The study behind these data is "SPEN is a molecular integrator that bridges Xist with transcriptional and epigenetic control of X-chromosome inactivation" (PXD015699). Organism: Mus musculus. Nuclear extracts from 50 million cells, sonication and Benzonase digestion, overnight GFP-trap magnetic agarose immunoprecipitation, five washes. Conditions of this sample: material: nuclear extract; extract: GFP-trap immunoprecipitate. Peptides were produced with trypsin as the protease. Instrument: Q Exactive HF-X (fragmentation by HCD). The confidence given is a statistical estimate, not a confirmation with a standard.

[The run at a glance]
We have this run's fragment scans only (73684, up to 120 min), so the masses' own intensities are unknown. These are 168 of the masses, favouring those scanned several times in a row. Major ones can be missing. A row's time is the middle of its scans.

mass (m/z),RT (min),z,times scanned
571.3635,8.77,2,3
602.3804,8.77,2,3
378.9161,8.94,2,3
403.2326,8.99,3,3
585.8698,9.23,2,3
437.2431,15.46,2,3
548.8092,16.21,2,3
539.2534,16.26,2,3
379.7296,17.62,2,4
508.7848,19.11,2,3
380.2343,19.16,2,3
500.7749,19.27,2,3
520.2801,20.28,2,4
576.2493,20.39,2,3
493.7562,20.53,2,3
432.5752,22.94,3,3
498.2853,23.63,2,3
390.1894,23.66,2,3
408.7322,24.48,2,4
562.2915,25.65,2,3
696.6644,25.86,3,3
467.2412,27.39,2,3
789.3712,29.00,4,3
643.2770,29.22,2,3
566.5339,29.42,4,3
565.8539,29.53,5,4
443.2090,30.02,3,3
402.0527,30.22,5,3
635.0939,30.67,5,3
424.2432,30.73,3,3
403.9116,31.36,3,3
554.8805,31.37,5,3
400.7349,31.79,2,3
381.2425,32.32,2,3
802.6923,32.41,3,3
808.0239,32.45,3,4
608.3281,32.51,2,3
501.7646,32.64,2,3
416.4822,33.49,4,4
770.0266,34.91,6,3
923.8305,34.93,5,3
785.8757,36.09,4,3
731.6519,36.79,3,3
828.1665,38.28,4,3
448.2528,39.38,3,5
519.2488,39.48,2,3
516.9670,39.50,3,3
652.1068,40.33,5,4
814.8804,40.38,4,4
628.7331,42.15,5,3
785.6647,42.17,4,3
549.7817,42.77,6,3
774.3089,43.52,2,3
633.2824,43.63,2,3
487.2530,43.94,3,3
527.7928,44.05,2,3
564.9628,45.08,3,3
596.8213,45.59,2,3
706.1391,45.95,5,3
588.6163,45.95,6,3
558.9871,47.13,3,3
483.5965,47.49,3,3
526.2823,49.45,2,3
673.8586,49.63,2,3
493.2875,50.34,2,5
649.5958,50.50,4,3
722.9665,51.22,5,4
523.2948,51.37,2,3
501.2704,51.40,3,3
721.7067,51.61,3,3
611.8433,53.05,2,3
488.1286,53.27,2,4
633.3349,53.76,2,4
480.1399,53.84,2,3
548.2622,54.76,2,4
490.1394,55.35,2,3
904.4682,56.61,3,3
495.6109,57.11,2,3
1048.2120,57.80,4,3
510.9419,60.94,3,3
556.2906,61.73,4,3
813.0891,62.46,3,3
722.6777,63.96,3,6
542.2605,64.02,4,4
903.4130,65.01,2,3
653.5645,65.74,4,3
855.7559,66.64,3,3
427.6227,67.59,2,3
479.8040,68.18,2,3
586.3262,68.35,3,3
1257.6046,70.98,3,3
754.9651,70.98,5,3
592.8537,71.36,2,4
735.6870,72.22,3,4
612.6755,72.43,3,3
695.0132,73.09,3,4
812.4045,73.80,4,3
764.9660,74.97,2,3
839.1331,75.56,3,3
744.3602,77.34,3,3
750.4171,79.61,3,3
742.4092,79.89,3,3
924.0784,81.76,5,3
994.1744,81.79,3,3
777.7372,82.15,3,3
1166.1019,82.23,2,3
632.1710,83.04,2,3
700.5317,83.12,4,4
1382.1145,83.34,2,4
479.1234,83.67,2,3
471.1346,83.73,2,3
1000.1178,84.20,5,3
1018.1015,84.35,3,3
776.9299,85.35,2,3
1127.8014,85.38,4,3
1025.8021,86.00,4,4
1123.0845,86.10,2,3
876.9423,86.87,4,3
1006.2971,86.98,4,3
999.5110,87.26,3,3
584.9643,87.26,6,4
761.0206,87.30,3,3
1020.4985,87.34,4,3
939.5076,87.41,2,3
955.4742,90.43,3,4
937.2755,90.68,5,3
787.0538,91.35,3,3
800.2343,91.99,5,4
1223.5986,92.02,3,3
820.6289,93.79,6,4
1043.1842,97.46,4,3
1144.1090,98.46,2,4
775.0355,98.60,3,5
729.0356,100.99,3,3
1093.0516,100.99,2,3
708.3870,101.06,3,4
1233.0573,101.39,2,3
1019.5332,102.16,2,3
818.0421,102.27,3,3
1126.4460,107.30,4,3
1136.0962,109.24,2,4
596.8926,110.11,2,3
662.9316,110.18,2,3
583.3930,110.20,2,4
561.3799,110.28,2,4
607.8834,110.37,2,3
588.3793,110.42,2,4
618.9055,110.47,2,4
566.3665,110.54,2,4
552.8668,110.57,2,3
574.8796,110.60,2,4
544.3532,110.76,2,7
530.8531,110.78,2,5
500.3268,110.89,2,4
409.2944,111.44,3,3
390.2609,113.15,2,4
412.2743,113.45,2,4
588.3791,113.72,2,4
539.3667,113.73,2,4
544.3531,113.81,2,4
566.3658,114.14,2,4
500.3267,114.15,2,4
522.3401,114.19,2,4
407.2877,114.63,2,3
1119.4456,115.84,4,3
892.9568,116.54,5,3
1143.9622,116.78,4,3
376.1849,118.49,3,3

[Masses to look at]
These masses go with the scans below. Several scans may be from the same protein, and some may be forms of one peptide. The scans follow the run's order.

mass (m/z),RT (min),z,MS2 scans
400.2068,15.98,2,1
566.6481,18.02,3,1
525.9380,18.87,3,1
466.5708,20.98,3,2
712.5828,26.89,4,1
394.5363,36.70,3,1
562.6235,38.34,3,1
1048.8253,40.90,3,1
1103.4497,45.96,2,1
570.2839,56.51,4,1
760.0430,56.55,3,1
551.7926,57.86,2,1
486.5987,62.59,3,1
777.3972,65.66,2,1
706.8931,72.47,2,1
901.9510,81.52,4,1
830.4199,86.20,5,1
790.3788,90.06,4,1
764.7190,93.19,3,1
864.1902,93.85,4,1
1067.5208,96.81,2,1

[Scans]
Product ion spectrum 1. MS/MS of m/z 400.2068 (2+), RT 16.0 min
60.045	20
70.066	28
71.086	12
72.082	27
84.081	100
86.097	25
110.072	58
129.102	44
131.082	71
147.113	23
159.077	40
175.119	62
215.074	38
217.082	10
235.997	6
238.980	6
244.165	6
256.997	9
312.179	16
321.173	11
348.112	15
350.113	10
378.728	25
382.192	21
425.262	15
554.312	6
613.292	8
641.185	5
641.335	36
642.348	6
ID: SASELHR (prob. 99%)
Peak labels:
* 60.05 = a1
* 86.10 = immonium L/I
* 110.07 = immonium H
* 131.08 = a2
* 159.08 = b2
* 175.12 = y1
* 217.08 = int(SE)
* 312.18 = y2
* 321.17 = y5^2
* 425.26 = y3
* 554.31 = y4
* 641.34 = y5

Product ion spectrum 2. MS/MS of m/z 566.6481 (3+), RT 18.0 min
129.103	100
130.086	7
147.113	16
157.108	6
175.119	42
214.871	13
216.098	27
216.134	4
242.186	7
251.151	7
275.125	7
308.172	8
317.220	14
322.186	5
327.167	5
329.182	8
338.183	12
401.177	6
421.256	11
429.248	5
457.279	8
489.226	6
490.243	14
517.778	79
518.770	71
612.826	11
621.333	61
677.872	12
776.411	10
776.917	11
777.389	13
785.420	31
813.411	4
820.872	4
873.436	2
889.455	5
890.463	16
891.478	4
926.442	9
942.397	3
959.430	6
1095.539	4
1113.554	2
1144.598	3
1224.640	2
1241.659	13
ID: KSQLPGSESARKPGQK (prob. 90%)
Peak labels:
* 129.10 = y1-H2O
* 130.09 = y1-NH3
* 147.11 = y1
* 216.13 = b2
* 327.17 = b3-NH3
* 329.18 = int(SQL)
* 429.25 = y4
* 457.28 = b4
* 612.83 = y12-NH3^2
* 621.33 = y12^2
* 677.87 = y13^2
* 776.41 = b15^2
* 776.92 = y15-NH3^2
* 785.42 = y15^2
* 1144.60 = y11
* 1224.64 = y12-NH3
* 1241.66 = y12

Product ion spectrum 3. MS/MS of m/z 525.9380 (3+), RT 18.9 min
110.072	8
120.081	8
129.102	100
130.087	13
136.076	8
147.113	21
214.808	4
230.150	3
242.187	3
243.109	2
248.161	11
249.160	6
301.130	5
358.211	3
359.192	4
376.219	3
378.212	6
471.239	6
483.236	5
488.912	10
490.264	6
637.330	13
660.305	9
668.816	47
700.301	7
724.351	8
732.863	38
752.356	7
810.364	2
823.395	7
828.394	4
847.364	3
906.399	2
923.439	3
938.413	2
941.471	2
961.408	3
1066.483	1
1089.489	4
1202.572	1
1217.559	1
ID: unassigned

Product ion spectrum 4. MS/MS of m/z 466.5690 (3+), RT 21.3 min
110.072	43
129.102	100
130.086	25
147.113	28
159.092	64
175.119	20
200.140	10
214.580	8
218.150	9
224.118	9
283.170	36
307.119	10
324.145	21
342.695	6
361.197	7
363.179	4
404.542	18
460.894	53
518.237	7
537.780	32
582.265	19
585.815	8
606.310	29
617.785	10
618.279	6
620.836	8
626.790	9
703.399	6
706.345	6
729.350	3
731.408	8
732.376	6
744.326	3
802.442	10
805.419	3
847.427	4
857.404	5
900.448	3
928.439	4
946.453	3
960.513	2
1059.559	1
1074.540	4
ID: WHNLSREEQAK (prob. 99%)
Peak labels:
* 110.07 = immonium H
* 129.10 = y1-H2O
* 130.09 = y1-NH3
* 147.11 = y1
* 159.09 = immonium W
* 200.14 = y2-H2O
* 218.15 = y2
* 324.15 = b2
* 404.54 = y10^3
* 460.89 = precursor-NH3^3
* 518.24 = b8-NH3^2
* 537.78 = y9^2
* 582.27 = b9-NH3^2
* 606.31 = y10^2
* 617.79 = b10-NH3^2
* 847.43 = y7
* 960.51 = y8

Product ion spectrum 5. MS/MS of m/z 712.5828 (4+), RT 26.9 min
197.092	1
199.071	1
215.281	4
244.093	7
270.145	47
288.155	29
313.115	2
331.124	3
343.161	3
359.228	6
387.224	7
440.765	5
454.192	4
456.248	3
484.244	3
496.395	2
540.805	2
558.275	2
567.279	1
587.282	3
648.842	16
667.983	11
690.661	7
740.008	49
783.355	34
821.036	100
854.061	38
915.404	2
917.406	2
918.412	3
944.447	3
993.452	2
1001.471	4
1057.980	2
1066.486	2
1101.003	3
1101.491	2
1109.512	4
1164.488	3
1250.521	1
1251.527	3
ID: SSLVNESENQSSSSDSEAERRPQPAR (prob. 90%)
Peak labels:
* 244.09 = int(NE)
* 270.15 = b3-H2O
* 288.16 = b3
* 313.12 = int(NES-H2O)
* 331.12 = int(NES)
* 343.16 = int(VNE)
* 359.23 = a4
* 387.22 = b4
* 440.77 = y7^2
* 456.25 = int(LVNE)
* 484.24 = b5-NH3
* 540.81 = y9^2
* 558.28 = y15^3
* 587.28 = y16^3
* 648.84 = y11^2
* 667.98 = y18^3
* 740.01 = y20^3
* 821.04 = y22^3
* 854.06 = y23^3
* 944.45 = y17^2
* 1001.47 = y18^2
* 1101.00 = y20-NH3^2
* 1109.51 = y20^2

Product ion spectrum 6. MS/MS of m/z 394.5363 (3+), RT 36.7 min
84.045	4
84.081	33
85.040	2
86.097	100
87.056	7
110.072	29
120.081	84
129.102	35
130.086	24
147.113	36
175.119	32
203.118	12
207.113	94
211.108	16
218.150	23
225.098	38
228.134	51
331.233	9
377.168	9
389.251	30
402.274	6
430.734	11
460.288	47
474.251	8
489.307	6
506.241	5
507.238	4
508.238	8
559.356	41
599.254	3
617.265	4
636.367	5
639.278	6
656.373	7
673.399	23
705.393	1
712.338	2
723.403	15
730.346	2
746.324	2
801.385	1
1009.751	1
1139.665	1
ID: SFSHSFSALAK (prob. 99%)
Peak labels:
* 84.08 = immonium K-NH3
* 86.10 = immonium L/I
* 110.07 = immonium H
* 120.08 = immonium F
* 129.10 = y1-H2O
* 130.09 = y1-NH3
* 147.11 = y1
* 207.11 = a2
* 218.15 = y2
* 225.10 = int(SH)
* 331.23 = y3
* 402.27 = y4
* 430.73 = y8^2
* 474.25 = y9^2
* 489.31 = y5
* 636.37 = y6
* 705.39 = y7-H2O
* 723.40 = y7

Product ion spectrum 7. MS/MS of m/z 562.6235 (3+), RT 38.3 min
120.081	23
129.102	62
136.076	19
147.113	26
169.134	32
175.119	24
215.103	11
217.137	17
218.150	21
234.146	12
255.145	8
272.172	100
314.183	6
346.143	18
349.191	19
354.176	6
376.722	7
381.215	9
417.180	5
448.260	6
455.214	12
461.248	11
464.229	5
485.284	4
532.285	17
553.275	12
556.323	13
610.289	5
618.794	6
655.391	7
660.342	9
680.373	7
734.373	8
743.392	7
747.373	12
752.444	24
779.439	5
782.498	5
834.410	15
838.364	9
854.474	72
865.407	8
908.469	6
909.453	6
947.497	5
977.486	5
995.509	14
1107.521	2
ID: VSPANAAQISSQATANR (prob. 90%)
Peak labels:
* 175.12 = y1
* 461.25 = y4
* 532.29 = y5
* 660.34 = y6
* 747.37 = y7
* 834.41 = y8
* 947.50 = y9
Probably mixed in: KSDVEAIFSK (2+, m/z 562.30): y1 147.11, y2 234.15, y3 381.22, b7 743.39, y8 908.47, y9 995.51

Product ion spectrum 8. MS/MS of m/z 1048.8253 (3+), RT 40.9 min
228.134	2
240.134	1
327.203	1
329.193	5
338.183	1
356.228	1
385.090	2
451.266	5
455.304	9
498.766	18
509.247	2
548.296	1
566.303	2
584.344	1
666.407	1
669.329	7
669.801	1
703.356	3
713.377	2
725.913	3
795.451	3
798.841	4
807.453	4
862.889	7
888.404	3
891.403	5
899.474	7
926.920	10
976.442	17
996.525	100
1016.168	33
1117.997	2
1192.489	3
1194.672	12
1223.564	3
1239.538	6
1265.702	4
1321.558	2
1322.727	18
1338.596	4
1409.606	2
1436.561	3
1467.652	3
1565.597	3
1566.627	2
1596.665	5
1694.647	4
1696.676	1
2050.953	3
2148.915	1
ID: no confident match

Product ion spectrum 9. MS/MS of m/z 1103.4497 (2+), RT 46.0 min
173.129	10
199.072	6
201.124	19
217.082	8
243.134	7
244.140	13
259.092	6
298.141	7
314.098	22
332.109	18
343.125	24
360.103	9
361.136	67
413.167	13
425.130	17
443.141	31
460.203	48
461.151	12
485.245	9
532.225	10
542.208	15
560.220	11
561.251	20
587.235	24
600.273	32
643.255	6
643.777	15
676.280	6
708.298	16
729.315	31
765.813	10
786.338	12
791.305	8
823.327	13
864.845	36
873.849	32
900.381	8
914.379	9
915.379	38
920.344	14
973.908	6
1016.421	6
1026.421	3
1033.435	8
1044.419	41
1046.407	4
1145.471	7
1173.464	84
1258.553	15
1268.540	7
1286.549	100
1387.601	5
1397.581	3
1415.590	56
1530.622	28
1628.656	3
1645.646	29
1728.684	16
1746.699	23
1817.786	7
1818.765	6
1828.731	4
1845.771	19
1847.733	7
ID: no peptide assigned

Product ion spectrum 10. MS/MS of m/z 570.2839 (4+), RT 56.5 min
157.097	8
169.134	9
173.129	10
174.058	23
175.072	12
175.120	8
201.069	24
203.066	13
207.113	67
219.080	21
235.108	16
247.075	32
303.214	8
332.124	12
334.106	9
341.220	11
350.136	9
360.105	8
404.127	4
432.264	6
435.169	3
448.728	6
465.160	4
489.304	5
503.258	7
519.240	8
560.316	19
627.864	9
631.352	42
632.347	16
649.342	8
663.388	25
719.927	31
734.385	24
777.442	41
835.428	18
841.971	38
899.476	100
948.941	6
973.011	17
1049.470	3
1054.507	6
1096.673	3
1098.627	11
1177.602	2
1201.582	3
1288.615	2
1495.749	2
ID: MDSFDEDLARPSGLLAQERK (prob. 99%)
Peak labels:
* 175.07 = int(DS-CO)
* 203.07 = int(DS)
* 207.11 = int(SF-CO)
* 219.08 = a2
* 235.11 = int(SF)
* 247.08 = b2
* 303.21 = y2
* 332.12 = int(DSF-H2O)
* 334.11 = b3
* 350.14 = int(DSF)
* 360.11 = int(DED)
* 465.16 = int(DSFD)
* 560.32 = y4
* 627.86 = y11^2
* 631.35 = y5
* 663.39 = y12^2
* 719.93 = y13^2
* 777.44 = y14^2
* 841.97 = y15^2
* 899.48 = y16^2
* 973.01 = y17^2
* 1098.63 = y10

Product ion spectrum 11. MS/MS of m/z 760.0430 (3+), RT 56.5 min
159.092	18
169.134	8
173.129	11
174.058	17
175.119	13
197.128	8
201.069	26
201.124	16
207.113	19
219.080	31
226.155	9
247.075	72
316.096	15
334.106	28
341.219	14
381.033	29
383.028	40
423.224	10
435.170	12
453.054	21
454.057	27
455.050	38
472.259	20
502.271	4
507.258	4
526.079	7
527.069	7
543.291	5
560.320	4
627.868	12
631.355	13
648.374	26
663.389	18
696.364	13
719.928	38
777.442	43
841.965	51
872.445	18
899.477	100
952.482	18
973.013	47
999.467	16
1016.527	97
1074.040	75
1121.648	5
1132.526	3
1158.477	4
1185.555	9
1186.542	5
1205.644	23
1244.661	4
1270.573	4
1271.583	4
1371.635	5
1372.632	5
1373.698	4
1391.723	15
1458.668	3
The same neutral mass as scan 10, in a different charge state and at about the same time. Recurring here: that scan's y5, y11^2, y12^2, y13^2, y14^2, y15^2, y16^2 and y17^2.
ID: MDSFDEDLARPSGLLAQERK (prob. 99%)
Peak labels:
* 219.08 = a2
* 247.08 = b2
* 316.10 = b3-H2O
* 334.11 = b3
* 543.29 = y4-NH3
* 560.32 = y4
* 627.87 = y11^2
* 631.36 = y5
* 663.39 = y12^2
* 719.93 = y13^2
* 777.44 = y14^2
* 841.97 = y15^2
* 899.48 = y16^2
* 973.01 = y17^2
* 1016.53 = y18^2
* 1074.04 = y19^2

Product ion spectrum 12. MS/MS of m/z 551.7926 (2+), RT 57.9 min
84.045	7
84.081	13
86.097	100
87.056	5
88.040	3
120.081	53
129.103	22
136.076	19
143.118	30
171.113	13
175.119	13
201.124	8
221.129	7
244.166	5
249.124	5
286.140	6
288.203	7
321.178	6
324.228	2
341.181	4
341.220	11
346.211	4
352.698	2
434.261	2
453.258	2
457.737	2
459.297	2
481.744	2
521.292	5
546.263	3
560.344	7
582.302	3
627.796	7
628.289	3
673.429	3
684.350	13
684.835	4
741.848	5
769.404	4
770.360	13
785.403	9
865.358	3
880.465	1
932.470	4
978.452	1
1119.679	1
ID: GLFTYSLSSK (prob. 99%)
Peak labels:
* 84.08 = immonium K-NH3
* 86.10 = immonium L/I
* 120.08 = immonium F
* 129.10 = y1-H2O
* 136.08 = immonium Y
* 143.12 = a2
* 171.11 = b2
* 201.12 = int(SL)
* 221.13 = int(FT-CO)
* 249.12 = int(FT)
* 321.18 = y3
* 434.26 = y4
* 457.74 = y8-H2O^2
* 521.29 = y5
* 684.35 = y6
* 785.40 = y7
* 932.47 = y8

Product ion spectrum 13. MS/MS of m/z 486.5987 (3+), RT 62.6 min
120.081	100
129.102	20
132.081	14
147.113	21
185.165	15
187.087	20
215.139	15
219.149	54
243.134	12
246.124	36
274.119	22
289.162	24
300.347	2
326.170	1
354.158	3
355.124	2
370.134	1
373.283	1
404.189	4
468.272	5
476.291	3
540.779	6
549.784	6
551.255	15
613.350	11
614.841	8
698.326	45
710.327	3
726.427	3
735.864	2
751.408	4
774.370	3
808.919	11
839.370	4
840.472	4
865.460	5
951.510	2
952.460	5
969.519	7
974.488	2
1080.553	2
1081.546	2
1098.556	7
ID: FVIEENLHCIIK (prob. 99%)
Peak labels:
* 120.08 = immonium F
* 129.10 = y1-H2O
* 147.11 = y1
* 215.14 = int(IE-CO)
* 219.15 = a2
* 243.13 = int(IE)
* 354.16 = int(LHC)
* 373.28 = y3
* 476.29 = y4
* 540.78 = y9-H2O^2
* 549.78 = y9^2
* 613.35 = y5
* 726.43 = y6
* 840.47 = y7
* 951.51 = y8-H2O
* 969.52 = y8
* 1080.55 = y9-H2O
* 1081.55 = y9-NH3
* 1098.56 = y9

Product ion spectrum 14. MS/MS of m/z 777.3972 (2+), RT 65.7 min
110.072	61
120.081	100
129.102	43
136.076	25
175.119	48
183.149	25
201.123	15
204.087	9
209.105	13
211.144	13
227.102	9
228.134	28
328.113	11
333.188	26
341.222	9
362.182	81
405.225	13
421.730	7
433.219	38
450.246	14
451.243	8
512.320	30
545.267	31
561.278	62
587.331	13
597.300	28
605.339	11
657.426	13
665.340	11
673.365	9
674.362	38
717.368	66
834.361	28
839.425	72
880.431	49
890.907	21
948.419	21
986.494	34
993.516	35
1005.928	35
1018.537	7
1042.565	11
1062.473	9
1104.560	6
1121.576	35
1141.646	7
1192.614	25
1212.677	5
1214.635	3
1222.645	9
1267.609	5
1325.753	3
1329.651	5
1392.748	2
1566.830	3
ID: (-17.03)-QLHAQLYPTWSAR (prob. 99%)
Peak labels:
* 110.07 = immonium H
* 136.08 = immonium Y
* 175.12 = y1
* 209.11 = int(HA)
* 333.19 = y3
* 362.18 = b3
* 405.23 = a4
* 433.22 = b4
* 450.25 = int(LHAQ)
* 561.28 = b5
* 665.34 = y11^2
* 674.36 = b6
* 717.37 = y6
* 880.43 = y7
* 993.52 = y8
* 1121.58 = y9
* 1192.61 = y10

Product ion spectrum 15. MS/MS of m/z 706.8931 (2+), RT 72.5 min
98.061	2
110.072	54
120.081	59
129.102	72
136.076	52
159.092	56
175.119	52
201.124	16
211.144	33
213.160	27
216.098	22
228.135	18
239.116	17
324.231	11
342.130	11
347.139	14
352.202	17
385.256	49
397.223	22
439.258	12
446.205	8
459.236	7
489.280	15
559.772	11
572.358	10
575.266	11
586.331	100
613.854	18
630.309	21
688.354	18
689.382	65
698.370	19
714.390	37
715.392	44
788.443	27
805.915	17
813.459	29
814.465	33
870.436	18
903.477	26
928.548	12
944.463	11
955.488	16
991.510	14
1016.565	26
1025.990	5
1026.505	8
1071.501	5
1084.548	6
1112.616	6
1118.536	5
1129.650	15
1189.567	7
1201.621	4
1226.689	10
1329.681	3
ID: WPLLDVPSSATVK (prob. 99%)
Peak labels:
* 129.10 = y1-H2O
* 159.09 = immonium W
* 397.22 = b3
* 613.85 = y12^2
* 689.38 = y7
* 698.37 = precursor-NH3^2
* 788.44 = y8
* 903.48 = y9
* 1016.57 = y10
* 1112.62 = y11-NH3
* 1129.65 = y11
* 1226.69 = y12

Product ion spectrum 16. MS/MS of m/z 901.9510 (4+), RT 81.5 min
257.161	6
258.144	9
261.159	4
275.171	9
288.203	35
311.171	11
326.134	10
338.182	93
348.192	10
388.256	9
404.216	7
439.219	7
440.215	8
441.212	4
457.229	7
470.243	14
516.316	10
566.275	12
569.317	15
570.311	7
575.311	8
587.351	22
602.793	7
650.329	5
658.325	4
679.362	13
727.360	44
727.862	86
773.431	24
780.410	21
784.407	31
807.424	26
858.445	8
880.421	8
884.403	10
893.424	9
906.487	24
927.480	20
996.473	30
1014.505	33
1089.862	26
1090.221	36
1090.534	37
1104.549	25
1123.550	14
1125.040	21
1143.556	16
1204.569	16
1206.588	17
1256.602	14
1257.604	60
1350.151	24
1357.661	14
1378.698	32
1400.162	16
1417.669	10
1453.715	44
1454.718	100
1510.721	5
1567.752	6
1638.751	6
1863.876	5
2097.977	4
ID: THVPMLQVWTADKPHPQEEYLDCLWAQIQK (prob. 99%)
Peak labels:
* 257.16 = y2-H2O
* 258.14 = y2-NH3
* 275.17 = y2
* 338.18 = b3
* 388.26 = y3
* 404.22 = b7^2
* 470.24 = int(PMLQ)
* 516.32 = y4
* 566.28 = b5
* 587.35 = y5
* 679.36 = b6
* 773.43 = y6
* 807.42 = b7
* 906.49 = b8
* 1089.86 = y27^3
* 1104.55 = y9
* 1206.59 = y20^2
* 1350.15 = y22^2
* 1454.72 = y24-H2O^2
* 1863.88 = y15

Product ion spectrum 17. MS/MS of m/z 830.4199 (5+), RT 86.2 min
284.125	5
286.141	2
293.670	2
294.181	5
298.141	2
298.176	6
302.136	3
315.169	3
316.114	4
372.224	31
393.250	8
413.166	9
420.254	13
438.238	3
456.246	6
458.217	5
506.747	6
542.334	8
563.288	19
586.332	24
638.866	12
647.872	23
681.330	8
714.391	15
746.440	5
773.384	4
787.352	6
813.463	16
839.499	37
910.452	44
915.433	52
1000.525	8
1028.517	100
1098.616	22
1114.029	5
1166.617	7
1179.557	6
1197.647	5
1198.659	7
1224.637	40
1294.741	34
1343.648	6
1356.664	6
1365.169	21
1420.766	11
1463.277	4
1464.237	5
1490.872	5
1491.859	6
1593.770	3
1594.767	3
ID: none found

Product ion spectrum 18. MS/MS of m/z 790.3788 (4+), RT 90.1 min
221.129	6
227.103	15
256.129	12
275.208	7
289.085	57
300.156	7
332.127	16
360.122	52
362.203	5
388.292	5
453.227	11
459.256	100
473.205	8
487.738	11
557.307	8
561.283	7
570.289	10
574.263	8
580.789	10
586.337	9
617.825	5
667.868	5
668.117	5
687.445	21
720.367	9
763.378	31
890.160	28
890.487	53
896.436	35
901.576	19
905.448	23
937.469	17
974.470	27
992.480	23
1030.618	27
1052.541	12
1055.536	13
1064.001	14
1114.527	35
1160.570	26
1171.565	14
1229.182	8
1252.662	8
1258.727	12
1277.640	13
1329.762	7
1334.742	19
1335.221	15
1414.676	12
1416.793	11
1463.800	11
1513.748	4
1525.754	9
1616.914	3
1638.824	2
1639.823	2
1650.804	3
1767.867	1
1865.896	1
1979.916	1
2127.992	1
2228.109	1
ID: (+42.01)-MDALTFDDVHVHFTREEWSLLDPSQK (prob. 60%)
Peak labels:
* 221.13 = y4-H2O^2
* 289.09 = b2
* 300.16 = int(DAL)
* 332.13 = a3
* 360.12 = b3
* 362.20 = y3
* 459.26 = y4
* 473.21 = b4

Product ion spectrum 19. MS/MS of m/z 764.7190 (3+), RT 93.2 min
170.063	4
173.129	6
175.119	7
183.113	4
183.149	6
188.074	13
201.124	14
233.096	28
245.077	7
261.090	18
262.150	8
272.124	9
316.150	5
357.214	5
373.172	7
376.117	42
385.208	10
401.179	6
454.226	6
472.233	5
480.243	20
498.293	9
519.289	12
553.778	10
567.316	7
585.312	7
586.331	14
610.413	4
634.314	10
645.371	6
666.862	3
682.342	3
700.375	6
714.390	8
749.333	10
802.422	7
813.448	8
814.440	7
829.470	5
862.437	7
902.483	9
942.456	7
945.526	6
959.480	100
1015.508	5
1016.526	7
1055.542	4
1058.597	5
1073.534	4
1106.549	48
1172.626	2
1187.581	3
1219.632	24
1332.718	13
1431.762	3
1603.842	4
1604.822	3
ID: MEDLSLGDVLLFPIDDKESR (prob. 99%)
Peak labels:
* 173.13 = int(LS-CO)
* 175.12 = y1
* 183.11 = int(LS-H2O)
* 201.12 = int(LS)
* 233.10 = a2
* 245.08 = int(ED)
* 261.09 = b2
* 262.15 = y2
* 272.12 = int(GDV)
* 316.15 = int(DLS)
* 373.17 = int(DKE)
* 376.12 = b3
* 385.21 = int(LGDV)
* 480.24 = y8^2
* 519.29 = y4
* 553.78 = y9^2
* 634.31 = y5
* 666.86 = y11^2
* 802.42 = y14^2
* 862.44 = y7
* 902.48 = y16^2
* 942.46 = y8-NH3
* 959.48 = y8
* 1016.53 = y18^2
* 1106.55 = y9
* 1219.63 = y10
* 1332.72 = y11
* 1603.84 = y14

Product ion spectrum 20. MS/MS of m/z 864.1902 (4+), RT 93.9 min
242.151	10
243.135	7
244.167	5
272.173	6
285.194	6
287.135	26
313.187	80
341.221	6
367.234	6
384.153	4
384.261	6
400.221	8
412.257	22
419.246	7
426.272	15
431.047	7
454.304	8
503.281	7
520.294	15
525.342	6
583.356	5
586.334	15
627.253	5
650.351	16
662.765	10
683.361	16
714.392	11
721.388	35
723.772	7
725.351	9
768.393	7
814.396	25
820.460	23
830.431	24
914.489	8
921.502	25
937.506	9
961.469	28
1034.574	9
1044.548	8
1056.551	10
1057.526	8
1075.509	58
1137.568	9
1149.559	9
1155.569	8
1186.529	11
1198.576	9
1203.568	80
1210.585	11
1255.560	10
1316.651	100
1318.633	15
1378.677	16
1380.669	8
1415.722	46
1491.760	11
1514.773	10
ID: SAQIMESQYGHLFDKIIINDDLTVAFNELK selected as M+1 (prob. 90%)
Peak labels:
* 287.14 = b3
* 400.22 = b4
* 503.28 = y4
* 650.35 = y5
* 721.39 = y6
* 820.46 = y7
* 921.50 = y8
* 1034.57 = y9
* 1378.68 = y12
* 1491.76 = y13

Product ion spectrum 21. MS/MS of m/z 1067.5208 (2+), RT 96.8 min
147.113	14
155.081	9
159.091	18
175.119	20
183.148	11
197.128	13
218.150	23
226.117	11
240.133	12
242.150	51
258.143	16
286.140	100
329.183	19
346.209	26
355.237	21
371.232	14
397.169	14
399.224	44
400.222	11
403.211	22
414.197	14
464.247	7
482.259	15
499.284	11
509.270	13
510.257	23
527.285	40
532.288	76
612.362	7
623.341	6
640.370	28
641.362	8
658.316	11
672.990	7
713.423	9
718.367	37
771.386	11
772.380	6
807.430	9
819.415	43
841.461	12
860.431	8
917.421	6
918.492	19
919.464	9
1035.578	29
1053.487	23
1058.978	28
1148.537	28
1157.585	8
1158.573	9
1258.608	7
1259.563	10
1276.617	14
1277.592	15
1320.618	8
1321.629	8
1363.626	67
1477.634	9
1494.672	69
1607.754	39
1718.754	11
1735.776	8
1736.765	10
ID: GDILQIMSQDDVTWWQAK (prob. 99%)
Peak labels:
* 147.11 = y1
* 159.09 = immonium W
* 218.15 = y2
* 242.15 = int(LQ)
* 258.14 = a3
* 286.14 = b3
* 329.18 = y3-NH3
* 346.21 = y3
* 399.22 = b4
* 499.28 = a5
* 509.27 = b5-H2O
* 510.26 = b5-NH3
* 527.29 = b5
* 532.29 = y4
* 623.34 = b6-NH3
* 640.37 = b6
* 718.37 = y5
* 819.42 = y6
* 918.49 = y7
* 1148.54 = y9
* 1259.56 = y10-NH3
* 1363.63 = y11
* 1477.63 = y12-NH3
* 1494.67 = y12
* 1607.75 = y13

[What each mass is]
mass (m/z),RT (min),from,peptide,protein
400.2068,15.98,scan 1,SASELHR,Chd1l
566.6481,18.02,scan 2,KSQLPGSESARKPGQK,Hdgfl2
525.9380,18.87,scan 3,unknown,-
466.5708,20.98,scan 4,WHNLSREEQAK,Tcf7l1
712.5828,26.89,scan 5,SSLVNESENQSSSSDSEAERRPQPAR,Tcf7l1
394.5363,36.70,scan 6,SFSHSFSALAK,Ncbp1
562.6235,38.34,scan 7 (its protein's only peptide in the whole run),VSPANAAQISSQATANR,Kctd18 (rests on one peptide)
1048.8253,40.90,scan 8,unknown,-
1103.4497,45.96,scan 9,unknown,-
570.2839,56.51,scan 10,MDSFDEDLARPSGLLAQERK,Thrap3
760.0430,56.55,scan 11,MDSFDEDLARPSGLLAQERK,Thrap3
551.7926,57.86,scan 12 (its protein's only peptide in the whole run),GLFTYSLSSK,Fzr1 (rests on one peptide)
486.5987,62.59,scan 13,FVIEENLHCIIK,Ncbp1
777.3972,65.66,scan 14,(-17.03)-QLHAQLYPTWSAR,Tcf7l1
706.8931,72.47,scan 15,WPLLDVPSSATVK,Tcf7l1
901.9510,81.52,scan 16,THVPMLQVWTADKPHPQEEYLDCLWAQIQK,Ncbp1
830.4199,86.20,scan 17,unknown,-
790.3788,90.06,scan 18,(+42.01)-MDALTFDDVHVHFTREEWSLLDPSQK (uncertain),"Predicted gene 17067 (E9Q6S4), if the peptide is right"
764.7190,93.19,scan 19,MEDLSLGDVLLFPIDDKESR,Chd1l
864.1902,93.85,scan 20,SAQIMESQYGHLFDKIIINDDLTVAFNELK selected as M+1,Mpp7
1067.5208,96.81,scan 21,GDILQIMSQDDVTWWQAK,Mpp7

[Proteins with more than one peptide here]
- Scans 1 and 19: 2 peptides of Chromodomain-helicase-DNA-binding protein 1-like (Chd1l, Q9CXF7). These scans cover residues 240-246 and 777-796 of its 900 residues.
- Scans 4, 5, 14 and 15: 4 peptides of Transcription factor 7-like 1 (Tcf7l1, Q9Z1J1). These scans cover residues 64-89, 150-162, 380-390 and 400-412 of its 584 residues.
- Scans 6, 13 and 16: 3 peptides of Nuclear cap-binding protein subunit 1 (Ncbp1, Q3UYV9). These scans cover residues 209-238, 312-323 and 558-568 of its 790 residues.
- Scans 20 and 21: 2 peptides of MAGUK p55 subfamily member 7 (Mpp7, Q8BVD5). These scans cover residues 259-276 and 527-556 of its 576 residues.